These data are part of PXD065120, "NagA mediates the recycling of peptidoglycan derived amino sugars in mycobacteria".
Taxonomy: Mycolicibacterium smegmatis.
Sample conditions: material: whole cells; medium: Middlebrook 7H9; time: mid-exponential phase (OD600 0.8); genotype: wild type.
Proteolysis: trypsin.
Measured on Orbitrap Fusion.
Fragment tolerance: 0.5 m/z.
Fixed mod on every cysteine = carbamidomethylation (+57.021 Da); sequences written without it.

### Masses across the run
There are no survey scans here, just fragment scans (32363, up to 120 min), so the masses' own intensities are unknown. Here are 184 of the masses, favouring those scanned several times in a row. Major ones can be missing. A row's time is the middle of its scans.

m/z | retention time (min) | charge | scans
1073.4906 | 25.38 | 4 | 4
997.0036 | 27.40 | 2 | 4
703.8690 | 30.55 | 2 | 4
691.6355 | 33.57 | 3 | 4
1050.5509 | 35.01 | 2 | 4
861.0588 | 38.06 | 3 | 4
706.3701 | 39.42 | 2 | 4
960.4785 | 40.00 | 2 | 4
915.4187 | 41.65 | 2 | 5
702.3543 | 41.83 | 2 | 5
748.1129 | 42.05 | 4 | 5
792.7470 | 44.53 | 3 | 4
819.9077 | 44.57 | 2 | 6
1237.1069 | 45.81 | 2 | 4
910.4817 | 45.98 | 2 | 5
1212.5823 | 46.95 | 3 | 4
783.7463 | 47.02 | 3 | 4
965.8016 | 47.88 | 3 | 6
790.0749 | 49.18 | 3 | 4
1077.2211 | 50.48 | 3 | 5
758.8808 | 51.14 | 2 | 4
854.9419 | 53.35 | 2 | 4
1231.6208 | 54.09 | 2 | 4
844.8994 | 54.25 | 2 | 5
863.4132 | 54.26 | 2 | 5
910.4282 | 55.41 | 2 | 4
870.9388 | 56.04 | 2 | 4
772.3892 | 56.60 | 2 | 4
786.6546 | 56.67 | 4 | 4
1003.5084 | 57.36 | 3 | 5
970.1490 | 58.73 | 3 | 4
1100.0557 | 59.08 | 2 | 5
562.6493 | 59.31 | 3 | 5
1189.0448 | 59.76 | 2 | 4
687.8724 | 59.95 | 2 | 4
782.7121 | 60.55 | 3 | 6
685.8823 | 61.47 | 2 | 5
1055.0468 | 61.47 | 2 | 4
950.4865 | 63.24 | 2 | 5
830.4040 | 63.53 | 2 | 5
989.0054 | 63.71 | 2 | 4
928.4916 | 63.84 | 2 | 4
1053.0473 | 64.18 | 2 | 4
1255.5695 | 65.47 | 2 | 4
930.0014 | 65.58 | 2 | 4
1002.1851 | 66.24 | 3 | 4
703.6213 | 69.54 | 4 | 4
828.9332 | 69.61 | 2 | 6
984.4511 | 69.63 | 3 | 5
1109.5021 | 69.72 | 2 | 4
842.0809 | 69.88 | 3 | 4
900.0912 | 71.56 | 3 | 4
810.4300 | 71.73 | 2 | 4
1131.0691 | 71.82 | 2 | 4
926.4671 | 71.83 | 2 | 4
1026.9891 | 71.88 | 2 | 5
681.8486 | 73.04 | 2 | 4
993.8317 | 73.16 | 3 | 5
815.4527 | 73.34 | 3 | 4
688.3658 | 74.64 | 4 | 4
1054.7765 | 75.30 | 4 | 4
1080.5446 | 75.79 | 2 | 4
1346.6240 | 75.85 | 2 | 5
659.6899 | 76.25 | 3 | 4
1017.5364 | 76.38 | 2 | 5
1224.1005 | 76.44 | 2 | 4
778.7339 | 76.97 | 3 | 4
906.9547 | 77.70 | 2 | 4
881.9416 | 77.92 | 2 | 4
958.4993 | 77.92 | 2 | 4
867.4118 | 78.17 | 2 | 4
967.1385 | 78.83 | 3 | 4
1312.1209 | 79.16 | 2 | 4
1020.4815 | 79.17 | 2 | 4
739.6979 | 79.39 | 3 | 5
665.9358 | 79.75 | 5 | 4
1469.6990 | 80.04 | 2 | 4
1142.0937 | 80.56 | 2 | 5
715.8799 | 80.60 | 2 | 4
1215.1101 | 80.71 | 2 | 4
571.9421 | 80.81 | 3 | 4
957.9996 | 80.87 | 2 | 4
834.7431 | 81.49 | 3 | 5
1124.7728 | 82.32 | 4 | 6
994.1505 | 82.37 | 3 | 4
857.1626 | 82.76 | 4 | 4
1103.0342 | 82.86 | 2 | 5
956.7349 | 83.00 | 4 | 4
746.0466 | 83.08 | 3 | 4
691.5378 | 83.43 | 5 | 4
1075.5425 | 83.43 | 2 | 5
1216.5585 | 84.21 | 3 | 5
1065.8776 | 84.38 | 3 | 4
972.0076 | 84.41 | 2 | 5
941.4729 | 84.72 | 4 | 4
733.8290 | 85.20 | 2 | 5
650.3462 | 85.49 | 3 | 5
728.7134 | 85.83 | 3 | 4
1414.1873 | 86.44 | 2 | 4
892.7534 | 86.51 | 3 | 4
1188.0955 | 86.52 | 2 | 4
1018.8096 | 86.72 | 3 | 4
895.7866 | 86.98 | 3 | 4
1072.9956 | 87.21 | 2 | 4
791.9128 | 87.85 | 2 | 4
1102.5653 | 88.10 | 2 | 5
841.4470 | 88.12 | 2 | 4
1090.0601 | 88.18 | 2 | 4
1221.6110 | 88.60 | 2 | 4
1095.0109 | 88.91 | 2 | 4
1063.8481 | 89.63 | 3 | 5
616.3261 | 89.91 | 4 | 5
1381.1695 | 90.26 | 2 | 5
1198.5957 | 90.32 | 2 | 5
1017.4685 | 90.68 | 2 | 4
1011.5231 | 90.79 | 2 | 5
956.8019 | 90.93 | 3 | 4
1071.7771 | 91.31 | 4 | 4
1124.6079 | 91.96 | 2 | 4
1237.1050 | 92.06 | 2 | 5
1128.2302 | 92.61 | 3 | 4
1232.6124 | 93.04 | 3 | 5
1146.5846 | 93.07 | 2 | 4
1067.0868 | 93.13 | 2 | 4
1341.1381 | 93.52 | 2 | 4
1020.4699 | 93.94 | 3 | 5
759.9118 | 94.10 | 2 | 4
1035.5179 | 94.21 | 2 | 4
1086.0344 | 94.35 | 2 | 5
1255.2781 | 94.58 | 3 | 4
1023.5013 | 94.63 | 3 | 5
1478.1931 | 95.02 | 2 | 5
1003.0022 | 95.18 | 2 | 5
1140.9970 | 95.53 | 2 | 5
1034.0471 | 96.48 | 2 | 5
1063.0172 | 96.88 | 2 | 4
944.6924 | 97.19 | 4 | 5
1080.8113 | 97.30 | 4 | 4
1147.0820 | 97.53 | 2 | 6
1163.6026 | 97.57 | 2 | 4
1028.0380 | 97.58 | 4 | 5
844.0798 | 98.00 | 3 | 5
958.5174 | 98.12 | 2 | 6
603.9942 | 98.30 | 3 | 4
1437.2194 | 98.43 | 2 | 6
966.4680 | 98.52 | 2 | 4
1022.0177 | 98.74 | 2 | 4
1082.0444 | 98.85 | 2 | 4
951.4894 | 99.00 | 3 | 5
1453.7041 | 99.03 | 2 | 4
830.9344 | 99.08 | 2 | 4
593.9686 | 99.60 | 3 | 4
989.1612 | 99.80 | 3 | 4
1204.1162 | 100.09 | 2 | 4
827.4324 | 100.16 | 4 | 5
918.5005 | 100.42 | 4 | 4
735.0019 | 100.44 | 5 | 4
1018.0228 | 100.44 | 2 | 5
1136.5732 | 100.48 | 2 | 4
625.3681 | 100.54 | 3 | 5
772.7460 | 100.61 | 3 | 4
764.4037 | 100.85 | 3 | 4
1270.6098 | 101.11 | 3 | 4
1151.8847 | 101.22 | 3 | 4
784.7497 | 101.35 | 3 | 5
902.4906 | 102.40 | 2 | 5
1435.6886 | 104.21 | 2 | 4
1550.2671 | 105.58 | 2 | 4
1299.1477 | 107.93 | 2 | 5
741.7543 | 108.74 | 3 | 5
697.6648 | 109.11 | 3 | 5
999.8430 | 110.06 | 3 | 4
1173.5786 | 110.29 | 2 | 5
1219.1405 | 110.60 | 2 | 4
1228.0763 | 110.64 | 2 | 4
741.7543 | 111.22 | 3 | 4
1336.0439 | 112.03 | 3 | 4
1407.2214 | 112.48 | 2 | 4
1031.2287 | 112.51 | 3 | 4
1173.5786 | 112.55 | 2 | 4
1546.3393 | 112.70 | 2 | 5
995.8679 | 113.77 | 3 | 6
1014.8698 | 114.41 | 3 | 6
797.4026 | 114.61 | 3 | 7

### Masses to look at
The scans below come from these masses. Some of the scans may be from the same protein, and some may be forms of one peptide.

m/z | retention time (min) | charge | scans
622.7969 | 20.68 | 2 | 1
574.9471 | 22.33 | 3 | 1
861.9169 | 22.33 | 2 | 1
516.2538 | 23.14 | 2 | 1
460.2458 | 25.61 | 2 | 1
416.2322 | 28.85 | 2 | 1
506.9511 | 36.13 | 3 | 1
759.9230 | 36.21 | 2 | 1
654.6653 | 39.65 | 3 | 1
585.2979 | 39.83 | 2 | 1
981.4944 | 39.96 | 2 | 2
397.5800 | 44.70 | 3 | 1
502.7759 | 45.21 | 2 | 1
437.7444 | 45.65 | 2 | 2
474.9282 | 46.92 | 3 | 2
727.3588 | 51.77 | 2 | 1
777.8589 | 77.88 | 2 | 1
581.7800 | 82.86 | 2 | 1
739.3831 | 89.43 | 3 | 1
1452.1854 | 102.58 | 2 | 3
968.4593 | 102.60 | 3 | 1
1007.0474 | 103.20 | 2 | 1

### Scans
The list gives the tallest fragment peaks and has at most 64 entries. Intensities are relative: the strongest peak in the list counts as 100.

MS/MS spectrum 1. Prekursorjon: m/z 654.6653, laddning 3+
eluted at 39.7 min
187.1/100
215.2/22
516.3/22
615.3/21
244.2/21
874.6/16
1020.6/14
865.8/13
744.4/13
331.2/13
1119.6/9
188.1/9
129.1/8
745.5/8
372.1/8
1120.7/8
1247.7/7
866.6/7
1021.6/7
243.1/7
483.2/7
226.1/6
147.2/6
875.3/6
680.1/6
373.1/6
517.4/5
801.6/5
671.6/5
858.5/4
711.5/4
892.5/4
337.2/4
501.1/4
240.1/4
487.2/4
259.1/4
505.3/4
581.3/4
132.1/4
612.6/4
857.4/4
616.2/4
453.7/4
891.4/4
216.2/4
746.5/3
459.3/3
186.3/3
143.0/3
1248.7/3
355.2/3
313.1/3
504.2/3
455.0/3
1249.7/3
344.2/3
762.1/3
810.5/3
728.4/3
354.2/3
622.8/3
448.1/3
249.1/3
Peptide matches: {"TLEENQKVEFEVGQSPK": 0.99}
Interpreted peaks: y1-18 at 129.1, y1 at 147.2, a2 at 187.1, b2 at 215.2, y2-18 at 226.1, y2 at 244.2, y3 at 331.2, b3 at 344.2, y4 at 459.3, y5 at 516.3, y5 isotope at 517.4, y7 at 744.4, y15-18^2+ or y15-17^2+ at 865.8, y15^2+ at 874.6, y8 at 891.4, y9 at 1020.6, y9 isotope at 1021.6, y10 at 1119.6, y10 isotope at 1120.7, y11 at 1247.7, y11 isotope at 1248.7

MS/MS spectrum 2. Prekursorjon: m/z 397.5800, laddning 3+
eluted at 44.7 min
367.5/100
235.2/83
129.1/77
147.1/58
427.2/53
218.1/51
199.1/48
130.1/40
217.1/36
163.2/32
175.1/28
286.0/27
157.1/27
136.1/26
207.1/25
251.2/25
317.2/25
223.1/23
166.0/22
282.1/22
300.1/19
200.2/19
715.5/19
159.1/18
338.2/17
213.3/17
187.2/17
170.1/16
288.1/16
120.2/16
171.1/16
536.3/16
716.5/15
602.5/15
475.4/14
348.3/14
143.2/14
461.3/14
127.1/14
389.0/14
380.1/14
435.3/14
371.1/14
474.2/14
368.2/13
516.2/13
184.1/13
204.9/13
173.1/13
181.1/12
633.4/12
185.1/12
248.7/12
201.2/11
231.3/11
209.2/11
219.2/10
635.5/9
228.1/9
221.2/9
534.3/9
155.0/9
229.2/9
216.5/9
Peptide matches: {"GALPHLSVVVAK": 0.99}
Interpreted peaks: b2 or y1-18 at 129.1, y1 at 147.1, y2 at 218.1, y3 at 317.2, y8^2+ at 427.2, y9^2+ at 475.4, y7 at 715.5

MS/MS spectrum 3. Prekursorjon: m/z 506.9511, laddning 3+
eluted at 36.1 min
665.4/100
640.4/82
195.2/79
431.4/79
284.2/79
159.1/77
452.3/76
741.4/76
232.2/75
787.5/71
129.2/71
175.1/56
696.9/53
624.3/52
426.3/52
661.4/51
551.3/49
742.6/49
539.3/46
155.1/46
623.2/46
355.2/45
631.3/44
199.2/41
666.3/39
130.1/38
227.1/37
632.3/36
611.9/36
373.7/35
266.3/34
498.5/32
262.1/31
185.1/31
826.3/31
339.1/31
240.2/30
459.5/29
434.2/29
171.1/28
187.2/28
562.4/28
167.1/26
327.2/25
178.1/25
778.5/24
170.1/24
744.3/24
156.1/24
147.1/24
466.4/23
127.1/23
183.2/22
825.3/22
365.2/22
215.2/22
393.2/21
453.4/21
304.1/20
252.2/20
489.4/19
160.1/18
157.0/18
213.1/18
Peptide matches: {"GHGSIVNITTLAAHK": 0.99}
Interpreted peaks: y1 at 147.1, a2 at 167.1, b4^2+ at 170.1, y3^2+ or b2-17 at 178.1, b2 at 195.2, b3 at 252.2, y2 at 284.2, b4 at 339.1, y3 at 355.2, y4 at 426.3, b5-18 at 434.2, b5 at 452.3, b5 isotope at 453.4, y5 at 539.3, b6 at 551.3, y6 at 640.4, b7 at 665.4, b7 isotope at 666.3, y7 at 741.4, b8 at 778.5

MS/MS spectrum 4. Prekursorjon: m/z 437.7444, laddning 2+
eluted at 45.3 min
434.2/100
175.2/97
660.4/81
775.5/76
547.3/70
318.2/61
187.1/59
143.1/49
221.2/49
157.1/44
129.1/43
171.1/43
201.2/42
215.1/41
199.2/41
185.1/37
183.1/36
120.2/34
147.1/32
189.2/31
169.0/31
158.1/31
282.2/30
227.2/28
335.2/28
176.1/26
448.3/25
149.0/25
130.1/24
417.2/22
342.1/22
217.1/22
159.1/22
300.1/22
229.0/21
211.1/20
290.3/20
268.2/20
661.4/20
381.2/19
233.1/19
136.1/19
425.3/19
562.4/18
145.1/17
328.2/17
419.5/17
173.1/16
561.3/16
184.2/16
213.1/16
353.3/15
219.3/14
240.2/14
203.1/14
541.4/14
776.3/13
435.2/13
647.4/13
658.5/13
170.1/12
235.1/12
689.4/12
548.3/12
Peptide matches: {"VDLLVCR": 0.99}
Interpreted peaks: y1-18 at 157.1, y1 at 175.2, a2 at 187.1, b2 at 215.1, b3 at 328.2, y2 at 335.2, y3-17 at 417.2, y3 at 434.2, y3 isotope at 435.2, y4 at 547.3, y4 isotope at 548.3, y5 at 660.4, y5 isotope at 661.4, y6 at 775.5

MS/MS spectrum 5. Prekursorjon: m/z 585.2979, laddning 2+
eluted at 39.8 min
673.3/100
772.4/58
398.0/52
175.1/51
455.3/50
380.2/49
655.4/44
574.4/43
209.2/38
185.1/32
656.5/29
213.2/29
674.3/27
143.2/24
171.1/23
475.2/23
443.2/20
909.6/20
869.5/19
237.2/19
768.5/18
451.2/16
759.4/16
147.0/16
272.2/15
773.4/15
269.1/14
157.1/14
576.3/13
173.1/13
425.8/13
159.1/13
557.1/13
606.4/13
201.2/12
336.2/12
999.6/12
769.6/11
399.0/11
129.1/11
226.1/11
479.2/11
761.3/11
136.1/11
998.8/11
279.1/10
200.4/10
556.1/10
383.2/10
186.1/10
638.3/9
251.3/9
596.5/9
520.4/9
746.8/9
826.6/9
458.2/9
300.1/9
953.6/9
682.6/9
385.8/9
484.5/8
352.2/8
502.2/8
Peptide matches: {"EMHVVVWNR": 0.99}
Interpreted peaks: y1-18 at 157.1, immonium W at 159.1, y1 at 175.1, b3-18 at 380.2, b3 at 398.0, b3 isotope at 399.0, y7^2+ at 455.3, y3-17 at 458.2, y3 at 475.2, b4-18 at 479.2, y4 at 574.4, precursor-18^2+ at 576.3, y5 at 673.3, y5 isotope at 674.3, y6 at 772.4, y6 isotope at 773.4, y7 at 909.6

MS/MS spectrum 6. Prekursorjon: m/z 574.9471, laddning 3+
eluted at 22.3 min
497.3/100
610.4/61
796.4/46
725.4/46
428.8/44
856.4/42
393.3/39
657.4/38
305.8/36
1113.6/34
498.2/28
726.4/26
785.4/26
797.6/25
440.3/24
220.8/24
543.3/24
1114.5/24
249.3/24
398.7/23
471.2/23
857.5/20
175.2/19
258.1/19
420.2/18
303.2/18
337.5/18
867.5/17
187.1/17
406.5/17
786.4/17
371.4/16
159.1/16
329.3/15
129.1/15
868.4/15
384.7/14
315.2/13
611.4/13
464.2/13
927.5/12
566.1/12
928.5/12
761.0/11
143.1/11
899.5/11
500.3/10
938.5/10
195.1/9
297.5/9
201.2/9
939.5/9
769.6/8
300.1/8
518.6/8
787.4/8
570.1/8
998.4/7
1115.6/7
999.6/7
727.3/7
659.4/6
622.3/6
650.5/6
Peptide matches: {"DAQRGEQAAADIGHGAR": 0.99}
Interpreted peaks: a2 at 159.1, y1 at 175.2, b2 at 187.1, y4^2+ at 220.8, y5^2+ at 249.3, y3 at 303.2, y6^2+ at 305.8, b3 at 315.2, b6^2+ at 329.3, b7^2+ at 393.3, y8^2+ at 398.7, b8^2+ at 428.8, y4 at 440.3, b9^2+ at 464.2, b4 at 471.2, y5 at 497.3, y5 isotope at 498.2, y6 at 610.4, y6 isotope at 611.4, b6 at 657.4, y7 at 725.4, y7 isotope at 726.4, b7 at 785.4, b7 isotope at 786.4, y8 at 796.4, y8 isotope at 797.6, b8 at 856.4, b8 isotope at 857.5, y9 at 867.5, b9 at 927.5, y10 at 938.5, b10 at 998.4, b11 at 1113.6, b11 isotope at 1114.5

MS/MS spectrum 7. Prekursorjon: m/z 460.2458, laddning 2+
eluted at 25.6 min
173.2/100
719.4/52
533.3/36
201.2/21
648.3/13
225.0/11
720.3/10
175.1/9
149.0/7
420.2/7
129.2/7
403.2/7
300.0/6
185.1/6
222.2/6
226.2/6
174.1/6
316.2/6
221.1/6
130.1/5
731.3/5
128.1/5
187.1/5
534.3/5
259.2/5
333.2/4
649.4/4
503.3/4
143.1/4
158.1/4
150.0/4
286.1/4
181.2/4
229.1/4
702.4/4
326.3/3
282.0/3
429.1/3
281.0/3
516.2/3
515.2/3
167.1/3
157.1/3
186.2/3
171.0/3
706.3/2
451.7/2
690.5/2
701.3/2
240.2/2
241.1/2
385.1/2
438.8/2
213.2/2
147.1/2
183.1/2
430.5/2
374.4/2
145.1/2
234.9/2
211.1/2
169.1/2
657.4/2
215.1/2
Peptide matches: {"TVADLSGTR": 0.99}
Interpreted peaks: y1-18 at 157.1, y1-17 at 158.1, a2 at 173.2, y1 at 175.1, b2-18 at 183.1, b2 at 201.2, y3 at 333.2, y4 at 420.2, y5-18 at 515.2, y5 at 533.3, y5 isotope at 534.3, y6 at 648.3, y6 isotope at 649.4, y7 at 719.4, y7 isotope at 720.3

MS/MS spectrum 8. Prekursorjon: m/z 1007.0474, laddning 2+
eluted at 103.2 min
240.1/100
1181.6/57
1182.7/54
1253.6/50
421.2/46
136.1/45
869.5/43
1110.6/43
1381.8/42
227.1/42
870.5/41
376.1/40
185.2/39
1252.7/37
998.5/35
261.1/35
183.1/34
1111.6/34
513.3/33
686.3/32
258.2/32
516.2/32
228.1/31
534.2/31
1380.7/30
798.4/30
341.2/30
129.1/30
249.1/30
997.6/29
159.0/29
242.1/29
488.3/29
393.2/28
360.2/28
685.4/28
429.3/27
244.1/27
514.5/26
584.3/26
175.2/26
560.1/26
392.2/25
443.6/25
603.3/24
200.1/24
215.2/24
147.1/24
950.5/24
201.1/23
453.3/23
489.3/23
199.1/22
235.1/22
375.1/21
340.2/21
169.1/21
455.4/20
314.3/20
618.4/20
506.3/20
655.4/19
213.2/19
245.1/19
Peptide matches: {"GTVYIVQAALQALTASGHGR": 0.99}
Interpreted peaks: immonium Y at 136.1, b2 at 159.0, y1 at 175.2, y2-17 at 215.2, b3-18 at 240.1, b3 at 258.2, a4 at 393.2, b4 at 421.2, a5 at 506.3, y5 at 513.3, b5-18 at 516.2, b5 at 534.2, y6 at 584.3, y7 at 685.4, y8 at 798.4, y9 at 869.5, y10 at 997.6, y11 at 1110.6, y11 isotope at 1111.6, y12 at 1181.6, y13 at 1252.7, y14 at 1380.7

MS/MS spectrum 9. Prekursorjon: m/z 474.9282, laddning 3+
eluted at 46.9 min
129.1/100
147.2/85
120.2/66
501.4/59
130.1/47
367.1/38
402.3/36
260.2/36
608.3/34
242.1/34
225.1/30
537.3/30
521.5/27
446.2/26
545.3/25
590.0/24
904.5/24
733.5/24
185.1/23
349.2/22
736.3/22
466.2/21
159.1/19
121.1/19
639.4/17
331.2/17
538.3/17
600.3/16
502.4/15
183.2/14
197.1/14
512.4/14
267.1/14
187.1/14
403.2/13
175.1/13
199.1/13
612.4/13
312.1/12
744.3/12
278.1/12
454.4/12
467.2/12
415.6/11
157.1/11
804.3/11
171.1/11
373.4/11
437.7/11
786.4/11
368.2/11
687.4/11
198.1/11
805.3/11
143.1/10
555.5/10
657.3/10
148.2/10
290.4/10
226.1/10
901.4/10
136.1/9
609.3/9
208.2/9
Peptide matches: {"DNHVAAAGSVVAALK": 0.99}
Interpreted peaks: y1-18 at 129.1, y1 at 147.2, y2-18 at 242.1, y2 at 260.2, y3 or b7-18^2+ at 331.2, b3-18 at 349.2, b3 at 367.1, b3 isotope at 368.2, y4 at 402.3, y4 isotope at 403.2, b4 at 466.2, y5 at 501.4, y5 isotope at 502.4, b5 at 537.3, y6 at 600.3, b6 at 608.3, b6 isotope at 609.3, y7 at 687.4, b8 at 736.3

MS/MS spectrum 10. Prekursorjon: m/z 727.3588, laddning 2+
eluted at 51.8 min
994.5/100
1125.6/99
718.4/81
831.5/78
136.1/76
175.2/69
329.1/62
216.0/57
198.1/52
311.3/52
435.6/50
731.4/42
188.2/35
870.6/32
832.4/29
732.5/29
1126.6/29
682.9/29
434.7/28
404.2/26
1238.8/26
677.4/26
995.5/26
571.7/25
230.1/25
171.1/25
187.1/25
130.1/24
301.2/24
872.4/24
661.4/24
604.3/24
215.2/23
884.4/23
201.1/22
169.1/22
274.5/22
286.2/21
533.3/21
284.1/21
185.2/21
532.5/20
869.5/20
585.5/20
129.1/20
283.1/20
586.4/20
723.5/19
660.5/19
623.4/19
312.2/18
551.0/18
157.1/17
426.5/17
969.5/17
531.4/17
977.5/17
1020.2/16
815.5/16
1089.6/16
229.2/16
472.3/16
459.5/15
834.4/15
Peptide matches: {"NTLMYLNAETQR": 0.99}
Interpreted peaks: immonium Y at 136.1, y1-18 at 157.1, y1 at 175.2, a2 at 188.2, b2-18 at 198.1, b2 at 216.0, y2-17 at 286.2, a3 at 301.2, b3-18 at 311.3, b3 at 329.1, y3 at 404.2, y4 at 533.3, y5 at 604.3, b5 at 623.4, y7 at 831.5, y8-17 at 977.5, y8 at 994.5, y8 isotope at 995.5, y9 at 1125.6, y9 isotope at 1126.6, y10 at 1238.8

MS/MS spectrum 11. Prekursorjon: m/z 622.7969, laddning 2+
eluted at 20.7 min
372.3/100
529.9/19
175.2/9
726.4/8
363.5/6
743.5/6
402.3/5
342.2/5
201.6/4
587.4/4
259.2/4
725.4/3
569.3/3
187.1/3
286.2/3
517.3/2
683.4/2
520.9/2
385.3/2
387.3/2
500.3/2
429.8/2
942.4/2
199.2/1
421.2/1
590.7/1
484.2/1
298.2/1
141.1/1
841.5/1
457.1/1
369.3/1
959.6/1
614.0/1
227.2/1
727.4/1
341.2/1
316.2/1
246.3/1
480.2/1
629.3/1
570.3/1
Peptide matches: {"ADVTDPEDARR": 0.99}
Interpreted peaks: y1 at 175.2, b2 at 187.1, b3 at 286.2, y6^2+ at 372.3, y3 at 402.3, y4 at 517.3, y9-18^2+ at 520.9, y9^2+ at 529.9, y10^2+ at 587.4, y6-18 at 725.4, y6-17 at 726.4, y6-17 isotope at 727.4, y6 at 743.5

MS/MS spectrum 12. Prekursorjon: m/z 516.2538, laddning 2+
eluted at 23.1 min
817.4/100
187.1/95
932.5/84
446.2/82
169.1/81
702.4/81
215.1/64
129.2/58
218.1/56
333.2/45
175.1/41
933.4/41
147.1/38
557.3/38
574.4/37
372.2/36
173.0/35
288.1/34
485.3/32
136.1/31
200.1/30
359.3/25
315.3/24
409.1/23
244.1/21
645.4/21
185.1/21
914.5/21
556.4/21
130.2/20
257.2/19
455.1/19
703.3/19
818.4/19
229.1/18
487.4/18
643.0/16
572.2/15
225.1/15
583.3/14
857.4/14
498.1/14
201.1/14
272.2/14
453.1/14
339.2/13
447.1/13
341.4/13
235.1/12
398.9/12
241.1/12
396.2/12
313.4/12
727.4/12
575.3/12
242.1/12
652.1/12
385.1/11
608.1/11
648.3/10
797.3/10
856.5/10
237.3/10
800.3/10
Peptide matches: {"VDDGAQLDAK": 0.99}
Interpreted peaks: y1-18 at 129.2, y1 at 147.1, a2 at 187.1, y2-18 at 200.1, b2 at 215.1, y2 at 218.1, y3 at 333.2, a4 at 359.3, y4 at 446.2, y4 isotope at 447.1, y5 at 574.4, y5 isotope at 575.3, y6 at 645.4, y7 at 702.4, y7 isotope at 703.3, b8-17 at 797.3, y8 at 817.4, y8 isotope at 818.4, a9 at 857.4, y9-18 at 914.5, y9 at 932.5, y9 isotope at 933.4

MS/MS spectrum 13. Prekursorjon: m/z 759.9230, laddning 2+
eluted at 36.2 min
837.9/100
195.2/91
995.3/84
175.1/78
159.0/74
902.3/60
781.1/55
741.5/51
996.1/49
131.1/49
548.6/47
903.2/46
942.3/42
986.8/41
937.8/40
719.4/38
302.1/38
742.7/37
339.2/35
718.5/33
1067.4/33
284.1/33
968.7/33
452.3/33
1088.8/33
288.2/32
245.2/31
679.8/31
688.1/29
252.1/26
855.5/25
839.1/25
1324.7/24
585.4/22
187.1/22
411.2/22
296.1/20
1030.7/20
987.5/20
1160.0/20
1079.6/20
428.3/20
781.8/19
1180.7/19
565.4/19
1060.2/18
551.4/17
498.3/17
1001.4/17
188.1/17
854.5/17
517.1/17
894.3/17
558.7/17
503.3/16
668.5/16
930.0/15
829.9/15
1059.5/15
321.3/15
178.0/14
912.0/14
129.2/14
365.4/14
The same neutral mass as scan 3, at another charge and at about the same time. Recurring here: scan 3's b2, b3, b4, b5, b6, y2 and y7.
Peptide matches: {"GHGSIVNITTLAAHK": 0.99}
Interpreted peaks: y1-18 at 129.2, b2 at 195.2, b3 at 252.1, y2 at 284.1, b4-18 at 321.3, b4 at 339.2, b5 at 452.3, b6 at 551.4, y7 at 741.5, y8 at 854.5, y9 at 968.7, y10 at 1067.4, y11 at 1180.7, y13 at 1324.7

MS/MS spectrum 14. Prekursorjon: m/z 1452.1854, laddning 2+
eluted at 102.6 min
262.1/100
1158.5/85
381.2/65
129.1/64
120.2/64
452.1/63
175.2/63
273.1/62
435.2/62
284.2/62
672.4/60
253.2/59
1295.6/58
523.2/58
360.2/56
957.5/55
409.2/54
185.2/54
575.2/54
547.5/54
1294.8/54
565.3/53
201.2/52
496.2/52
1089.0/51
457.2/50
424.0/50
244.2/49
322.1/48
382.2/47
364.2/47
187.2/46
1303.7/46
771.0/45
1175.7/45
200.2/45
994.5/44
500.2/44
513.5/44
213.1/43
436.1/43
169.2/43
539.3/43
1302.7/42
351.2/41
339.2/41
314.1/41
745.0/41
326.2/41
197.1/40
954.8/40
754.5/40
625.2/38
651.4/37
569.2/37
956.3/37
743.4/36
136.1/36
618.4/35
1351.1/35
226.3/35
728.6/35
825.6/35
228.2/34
Peptide matches: {"GFGFIAPEDGSADVFVHYTEIQGSGFR": 0.90}
Interpreted peaks: immonium F at 120.2, immonium Y at 136.1, y1 at 175.2, b3-18 at 244.2, b3 at 262.1, y2 at 322.1, b4 at 409.2, y5 at 523.2, b6-18 at 575.2, y6 at 651.4, b7-18 at 672.4, y13^2+ at 771.0, y9 at 994.5, y11 at 1294.8

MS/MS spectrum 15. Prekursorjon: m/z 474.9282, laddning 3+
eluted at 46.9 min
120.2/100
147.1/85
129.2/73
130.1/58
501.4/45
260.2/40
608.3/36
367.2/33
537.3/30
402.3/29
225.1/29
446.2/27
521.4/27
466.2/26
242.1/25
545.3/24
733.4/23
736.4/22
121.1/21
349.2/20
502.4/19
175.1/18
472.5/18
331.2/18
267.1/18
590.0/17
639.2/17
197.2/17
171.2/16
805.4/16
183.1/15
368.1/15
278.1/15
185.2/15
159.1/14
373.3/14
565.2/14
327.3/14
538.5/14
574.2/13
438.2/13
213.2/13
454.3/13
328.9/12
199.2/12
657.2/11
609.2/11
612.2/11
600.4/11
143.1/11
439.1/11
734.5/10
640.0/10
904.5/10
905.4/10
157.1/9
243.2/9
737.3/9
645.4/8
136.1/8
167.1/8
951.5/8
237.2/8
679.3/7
Same precursor as scan 9 and at about the same time. Recurring here: that scan's b5, b6, b8, y1, y2, y4, y5 and y6.
Peptide matches: {"DNHVAAAGSVVAALK": 0.99}
Interpreted peaks: y1-18 at 129.2, y1 at 147.1, y2 at 260.2, y3 at 331.2, b3 at 367.2, y4 at 402.3, a4 at 438.2, b4 at 466.2, y5 at 501.4, y5 isotope at 502.4, b5 at 537.3, b5 isotope at 538.5, y6 at 600.4, b6 at 608.3, b6 isotope at 609.2, b14^2+ at 639.2, b7 at 679.3, b8 at 736.4, b8 isotope at 737.3, b9-18 at 805.4, b10-18 at 904.5

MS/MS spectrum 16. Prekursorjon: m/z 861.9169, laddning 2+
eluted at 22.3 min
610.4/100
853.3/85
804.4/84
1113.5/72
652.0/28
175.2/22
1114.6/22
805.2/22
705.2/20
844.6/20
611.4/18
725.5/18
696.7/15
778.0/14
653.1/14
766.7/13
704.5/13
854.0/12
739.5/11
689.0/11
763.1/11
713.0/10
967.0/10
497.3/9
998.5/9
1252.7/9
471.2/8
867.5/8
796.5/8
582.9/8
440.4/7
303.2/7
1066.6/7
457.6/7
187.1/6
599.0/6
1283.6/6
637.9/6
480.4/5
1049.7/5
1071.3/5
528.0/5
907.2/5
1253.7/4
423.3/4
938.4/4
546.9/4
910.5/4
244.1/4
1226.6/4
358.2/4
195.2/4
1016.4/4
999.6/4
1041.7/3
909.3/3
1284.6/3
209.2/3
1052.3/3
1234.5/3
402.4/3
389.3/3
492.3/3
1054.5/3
The same neutral mass as scan 6, in a different charge state and at about the same time. Recurring here: that scan's y3, y4, y5, y6, y7, y8, y9 and y10.
Peptide matches: {"DAQRGEQAAADIGHGAR": 0.99}
Interpreted peaks: y1 at 175.2, b2 at 187.1, y3 at 303.2, y4-17 at 423.3, y4 at 440.4, b4 at 471.2, y5 at 497.3, y6 at 610.4, y6 isotope at 611.4, y14^2+ at 705.2, y7 at 725.5, b15^2+ at 739.5, y8 at 796.5, y16^2+ at 804.4, precursor-18^2+ at 853.3, y9 at 867.5, b9-17 at 910.5, y10 at 938.4, b10 at 998.5, b10 isotope at 999.6, y11 at 1066.6, b11 at 1113.5, b11 isotope at 1114.6, b12 at 1226.6, y13 at 1252.7, y13 isotope at 1253.7, b13 at 1283.6, b13 isotope at 1284.6

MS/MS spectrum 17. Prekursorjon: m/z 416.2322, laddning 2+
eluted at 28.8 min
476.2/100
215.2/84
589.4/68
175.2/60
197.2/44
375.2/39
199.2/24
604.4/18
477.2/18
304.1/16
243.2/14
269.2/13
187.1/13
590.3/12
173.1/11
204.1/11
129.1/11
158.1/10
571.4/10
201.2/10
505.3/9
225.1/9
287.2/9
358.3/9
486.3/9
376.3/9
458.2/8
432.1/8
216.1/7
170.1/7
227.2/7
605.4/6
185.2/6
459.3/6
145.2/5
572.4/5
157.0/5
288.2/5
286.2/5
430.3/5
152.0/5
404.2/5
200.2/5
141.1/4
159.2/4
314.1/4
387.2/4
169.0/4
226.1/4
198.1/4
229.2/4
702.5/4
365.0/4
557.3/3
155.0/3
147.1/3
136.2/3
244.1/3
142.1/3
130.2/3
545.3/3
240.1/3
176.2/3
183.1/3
Peptide matches: {"ELLTAER": 0.99}
Interpreted peaks: y1-17 at 158.1, y1 at 175.2, a2 at 215.2, b2-18 at 225.1, b2 at 243.2, y2-17 at 287.2, y2 at 304.1, y3-17 at 358.3, y3 at 375.2, y3 isotope at 376.3, y4-18 at 458.2, y4 at 476.2, y4 isotope at 477.2, y5-18 at 571.4, y5 at 589.4, y5 isotope at 590.3, y6 at 702.5

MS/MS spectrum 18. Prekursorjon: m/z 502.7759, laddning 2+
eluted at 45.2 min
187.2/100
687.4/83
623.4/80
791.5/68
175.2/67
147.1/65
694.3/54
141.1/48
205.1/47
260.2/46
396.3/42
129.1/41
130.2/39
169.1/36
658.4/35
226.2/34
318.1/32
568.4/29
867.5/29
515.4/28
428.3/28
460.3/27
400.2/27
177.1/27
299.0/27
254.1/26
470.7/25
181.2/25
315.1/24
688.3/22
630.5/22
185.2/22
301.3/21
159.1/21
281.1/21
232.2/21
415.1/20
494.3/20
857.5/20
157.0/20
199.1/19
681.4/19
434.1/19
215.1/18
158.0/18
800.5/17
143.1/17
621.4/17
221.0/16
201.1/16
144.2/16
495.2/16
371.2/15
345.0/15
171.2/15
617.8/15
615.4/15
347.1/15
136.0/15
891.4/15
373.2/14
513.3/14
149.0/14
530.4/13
Peptide matches: {"M(ox)GLGDAALIK": 0.98}
Interpreted peaks: y1-18 at 129.1, y1 at 147.1, a2 at 177.1, b2 at 205.1, y2 at 260.2, b3 at 318.1, a4 at 347.1, y3 at 373.2, y5 at 515.4, y6 at 630.5, y7 at 687.4, y7 isotope at 688.3, y8 at 800.5, y9 at 857.5

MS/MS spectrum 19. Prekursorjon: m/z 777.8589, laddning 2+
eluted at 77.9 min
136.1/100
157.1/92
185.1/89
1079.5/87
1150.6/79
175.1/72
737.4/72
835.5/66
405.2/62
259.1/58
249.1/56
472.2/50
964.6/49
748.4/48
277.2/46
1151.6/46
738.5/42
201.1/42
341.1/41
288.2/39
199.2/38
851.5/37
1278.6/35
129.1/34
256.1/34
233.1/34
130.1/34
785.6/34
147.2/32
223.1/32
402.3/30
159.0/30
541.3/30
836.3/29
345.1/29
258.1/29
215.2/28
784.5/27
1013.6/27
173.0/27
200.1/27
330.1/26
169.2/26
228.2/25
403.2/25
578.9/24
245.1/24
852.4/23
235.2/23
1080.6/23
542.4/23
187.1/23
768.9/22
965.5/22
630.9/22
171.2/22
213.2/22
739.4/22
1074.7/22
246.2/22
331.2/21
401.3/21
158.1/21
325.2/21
Peptide matches: {"M(ox)EQADESFEALLR": 0.99}
Interpreted peaks: y1-18 at 157.1, y1 at 175.1, a2 at 249.1, b2-18 at 259.1, b2 at 277.2, y2 at 288.2, y3 at 401.3, b3 at 405.2, y4 at 472.2, y11-18^2+ at 630.9, y6 at 748.4, precursor-18^2+ at 768.9, y7 at 835.5, y7 isotope at 836.3, y8 at 964.6, y8 isotope at 965.5, y9 at 1079.5, y9 isotope at 1080.6, y10 at 1150.6, y10 isotope at 1151.6, y11 at 1278.6

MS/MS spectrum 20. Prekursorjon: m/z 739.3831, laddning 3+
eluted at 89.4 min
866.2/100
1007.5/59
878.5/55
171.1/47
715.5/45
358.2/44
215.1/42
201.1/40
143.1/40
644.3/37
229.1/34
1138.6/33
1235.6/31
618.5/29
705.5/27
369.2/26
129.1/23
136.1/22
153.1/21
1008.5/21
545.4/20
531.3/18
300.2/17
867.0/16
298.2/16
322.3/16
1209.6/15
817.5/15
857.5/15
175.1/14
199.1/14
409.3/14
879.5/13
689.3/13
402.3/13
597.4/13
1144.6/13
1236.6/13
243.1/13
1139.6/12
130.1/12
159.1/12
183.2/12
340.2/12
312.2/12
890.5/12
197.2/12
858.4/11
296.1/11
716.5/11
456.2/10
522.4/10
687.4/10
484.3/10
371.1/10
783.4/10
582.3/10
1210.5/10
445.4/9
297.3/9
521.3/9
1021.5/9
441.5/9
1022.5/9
Peptide matches: {"AVESVPPTLLSTYFEHVNGR": 0.99}
Interpreted peaks: immonium Y at 136.1, a2 at 143.1, b2-18 at 153.1, b2 at 171.1, y1 at 175.1, y2-17 at 215.1, b3 at 300.2, b4-18 at 369.2, y4 at 445.4, y14^3+ at 545.4, y5 at 582.3, y14^2+ at 817.5, y15^2+ at 866.2, b10 at 1007.5, b10 isotope at 1008.5, y8 or b19^2+ at 1021.5, y10 at 1209.6, y10 isotope at 1210.5

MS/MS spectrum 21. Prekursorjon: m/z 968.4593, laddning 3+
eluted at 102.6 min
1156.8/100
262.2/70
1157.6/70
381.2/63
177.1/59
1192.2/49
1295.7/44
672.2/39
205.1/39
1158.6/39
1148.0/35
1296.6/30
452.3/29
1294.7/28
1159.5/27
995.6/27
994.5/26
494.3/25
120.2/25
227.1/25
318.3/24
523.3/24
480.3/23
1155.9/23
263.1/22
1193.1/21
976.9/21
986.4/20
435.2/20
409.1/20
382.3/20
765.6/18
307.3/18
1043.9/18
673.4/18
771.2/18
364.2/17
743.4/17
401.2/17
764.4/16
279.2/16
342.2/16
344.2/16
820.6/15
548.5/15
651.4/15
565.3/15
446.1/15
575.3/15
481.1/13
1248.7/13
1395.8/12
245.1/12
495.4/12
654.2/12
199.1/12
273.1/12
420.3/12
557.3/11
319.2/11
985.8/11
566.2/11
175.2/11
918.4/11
Same neutral mass as scan 14, at another charge and at about the same time. Recurring here: scan 14's b3, b4, y1, y5, y6, y9 and y11.
Peptide matches: {"GFGFIAPEDGSADVFVHYTEIQGSGFR": 0.99}
Interpreted peaks: immonium F at 120.2, y1 at 175.2, a2 at 177.1, b2 at 205.1, b3 at 262.2, b4 at 409.1, a5 at 494.3, y5 at 523.3, a6 at 565.3, b6-18 or b12^2+ at 575.3, y6 at 651.4, y7 at 764.4, y13^2+ or y21^3+ at 771.2, y14^2+ at 820.6, y18^2+ at 985.8, y9 at 994.5, y10 at 1157.6, y10 isotope at 1158.6, y11 at 1294.7

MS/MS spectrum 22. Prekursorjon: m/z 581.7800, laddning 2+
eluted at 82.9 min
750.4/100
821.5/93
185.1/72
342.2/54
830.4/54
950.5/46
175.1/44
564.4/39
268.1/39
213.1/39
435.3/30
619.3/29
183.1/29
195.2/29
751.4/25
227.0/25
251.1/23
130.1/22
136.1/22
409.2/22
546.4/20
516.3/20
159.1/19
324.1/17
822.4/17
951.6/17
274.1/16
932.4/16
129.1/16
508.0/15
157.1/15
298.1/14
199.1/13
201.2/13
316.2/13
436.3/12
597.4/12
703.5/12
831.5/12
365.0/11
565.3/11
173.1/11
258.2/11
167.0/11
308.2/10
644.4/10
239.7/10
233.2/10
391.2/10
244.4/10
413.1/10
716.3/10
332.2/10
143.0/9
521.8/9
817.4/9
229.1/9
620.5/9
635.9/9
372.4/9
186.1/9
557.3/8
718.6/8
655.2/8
Peptide matches: {"DPEAWEFIR": 0.99}
Interpreted peaks: y1-18 at 157.1, immonium W at 159.1, y1 at 175.1, a2 at 185.1, b2-18 at 195.2, b2 at 213.1, b3-18 at 324.1, b3 at 342.2, b4 at 413.1, y3 at 435.3, y3 isotope at 436.3, y4-18 at 546.4, y4 at 564.4, y4 isotope at 565.3, y5 at 750.4, y5 isotope at 751.4, y6 at 821.5, y6 isotope at 822.4, y7 at 950.5, y7 isotope at 951.6

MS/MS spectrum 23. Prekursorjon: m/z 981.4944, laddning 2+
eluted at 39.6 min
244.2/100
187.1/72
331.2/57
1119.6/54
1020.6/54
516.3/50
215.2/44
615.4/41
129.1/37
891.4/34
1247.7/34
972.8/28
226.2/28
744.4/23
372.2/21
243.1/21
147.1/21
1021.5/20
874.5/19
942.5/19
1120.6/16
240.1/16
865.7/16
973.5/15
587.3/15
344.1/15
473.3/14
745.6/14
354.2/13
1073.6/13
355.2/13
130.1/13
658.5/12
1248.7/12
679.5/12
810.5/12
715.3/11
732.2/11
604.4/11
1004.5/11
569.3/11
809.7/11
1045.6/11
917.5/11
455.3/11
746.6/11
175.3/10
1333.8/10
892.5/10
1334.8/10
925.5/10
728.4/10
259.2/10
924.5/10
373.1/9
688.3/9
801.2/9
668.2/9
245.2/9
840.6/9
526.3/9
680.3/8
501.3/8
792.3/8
Same neutral mass as scan 1, at another charge and at about the same time. The peaks in common include that scan's y2, y3, y5, y7, y8, y9, y10 and y11.
Peptide matches: {"TLEENQKVEFEVGQSPK": 0.99}
Interpreted peaks: y1-18 at 129.1, y1 at 147.1, a2 at 187.1, b2 at 215.2, y2-18 at 226.2, y2 at 244.2, y3 at 331.2, b3 at 344.1, b4-18 at 455.3, b4 at 473.3, y5 at 516.3, b5-18 at 569.3, b5 at 587.3, y6 at 615.4, y12^2+ at 688.3, b6 at 715.3, y7 at 744.4, y8-17 or y15^2+ at 874.5, y8 at 891.4, y8 isotope at 892.5, b8-18 at 924.5, b8-17 at 925.5, b8 at 942.5, precursor-18^2+ at 972.8, y9 at 1020.6, y9 isotope at 1021.5, y10 at 1119.6, y10 isotope at 1120.6, y11 at 1247.7, y11 isotope at 1248.7

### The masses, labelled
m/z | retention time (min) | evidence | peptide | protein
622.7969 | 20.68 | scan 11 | ADVTDPEDARR | 3-oxoacyl-[acyl-carrier-protein] reductase (A0QP46)
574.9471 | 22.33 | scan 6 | DAQRGEQAAADIGHGAR | Oxidoreductase, short chain dehydrogenase/reductase family protein (A0R723)
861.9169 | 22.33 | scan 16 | DAQRGEQAAADIGHGAR | Oxidoreductase, short chain dehydrogenase/reductase family protein (A0R723)
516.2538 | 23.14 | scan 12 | VDDGAQLDAK | nadC
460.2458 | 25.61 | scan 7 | TVADLSGTR | 3-oxoacyl-[acyl-carrier-protein] reductase (A0QP46)
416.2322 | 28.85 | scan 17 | ELLTAER | nadC
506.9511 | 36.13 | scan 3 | GHGSIVNITTLAAHK | Oxidoreductase, short chain dehydrogenase/reductase family protein (A0R723)
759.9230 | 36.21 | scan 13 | GHGSIVNITTLAAHK | Oxidoreductase, short chain dehydrogenase/reductase family protein (A0R723)
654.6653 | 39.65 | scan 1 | TLEENQKVEFEVGQSPK | cspA
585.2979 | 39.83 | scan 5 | EMHVVVWNR | protein-glutamate O-methyltransferase (I7GED7)
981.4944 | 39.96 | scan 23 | TLEENQKVEFEVGQSPK | cspA
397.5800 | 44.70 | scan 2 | GALPHLSVVVAK | Four-carbon acid sugar kinase family protein (I7G2P2)
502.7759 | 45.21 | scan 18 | M(ox)GLGDAALIK | nadC
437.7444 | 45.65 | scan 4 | VDLLVCR | protein-glutamate O-methyltransferase (I7GED7)
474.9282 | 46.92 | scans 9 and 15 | DNHVAAAGSVVAALK | nadC
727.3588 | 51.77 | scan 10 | NTLMYLNAETQR | protein-glutamate O-methyltransferase (I7GED7)
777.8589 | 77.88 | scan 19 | M(ox)EQADESFEALLR | protein-glutamate O-methyltransferase (I7GED7)
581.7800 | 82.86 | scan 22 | DPEAWEFIR | protein-glutamate O-methyltransferase (I7GED7)
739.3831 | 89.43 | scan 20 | AVESVPPTLLSTYFEHVNGR | protein-glutamate O-methyltransferase (I7GED7)
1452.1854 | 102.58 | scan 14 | GFGFIAPEDGSADVFVHYTEIQGSGFR | cspA
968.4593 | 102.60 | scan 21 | GFGFIAPEDGSADVFVHYTEIQGSGFR | cspA
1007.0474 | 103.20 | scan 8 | GTVYIVQAALQALTASGHGR | 3-oxoacyl-[acyl-carrier-protein] reductase (A0QP46)

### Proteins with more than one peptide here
- Scans 1, 14, 21 and 23: 2 peptides of Probable cold shock protein A (cspA, A0R5E1). These scans cover residues 14-57 of its 67 residues.
- Scans 3, 6, 13 and 16: 2 peptides of Oxidoreductase, short chain dehydrogenase/reductase family protein (MSMEG_6753, A0R723). These scans cover residues 38-54 and 125-139 of its 240 residues.
- Scans 4, 5, 10, 19, 20 and 22: 6 peptides of protein-glutamate O-methyltransferase (MSMEI_5400, I7GED7). These scans cover residues 38-50, 115-123, 197-216, 243-261 and 555-563 of its 653 residues.
- Scans 7, 8 and 11: 3 peptides of 3-oxoacyl-[acyl-carrier-protein] reductase (MSMEG_0269, A0QP46). These scans cover residues 47-55, 63-73 and 118-137 of its 259 residues.
- Scans 9, 12, 15, 17 and 18: 4 peptides of Nicotinate-nucleotide pyrophosphorylase [carboxylating] (nadC, A0QX77). These scans cover residues 81-90, 102-108 and 166-190 of its 288 residues.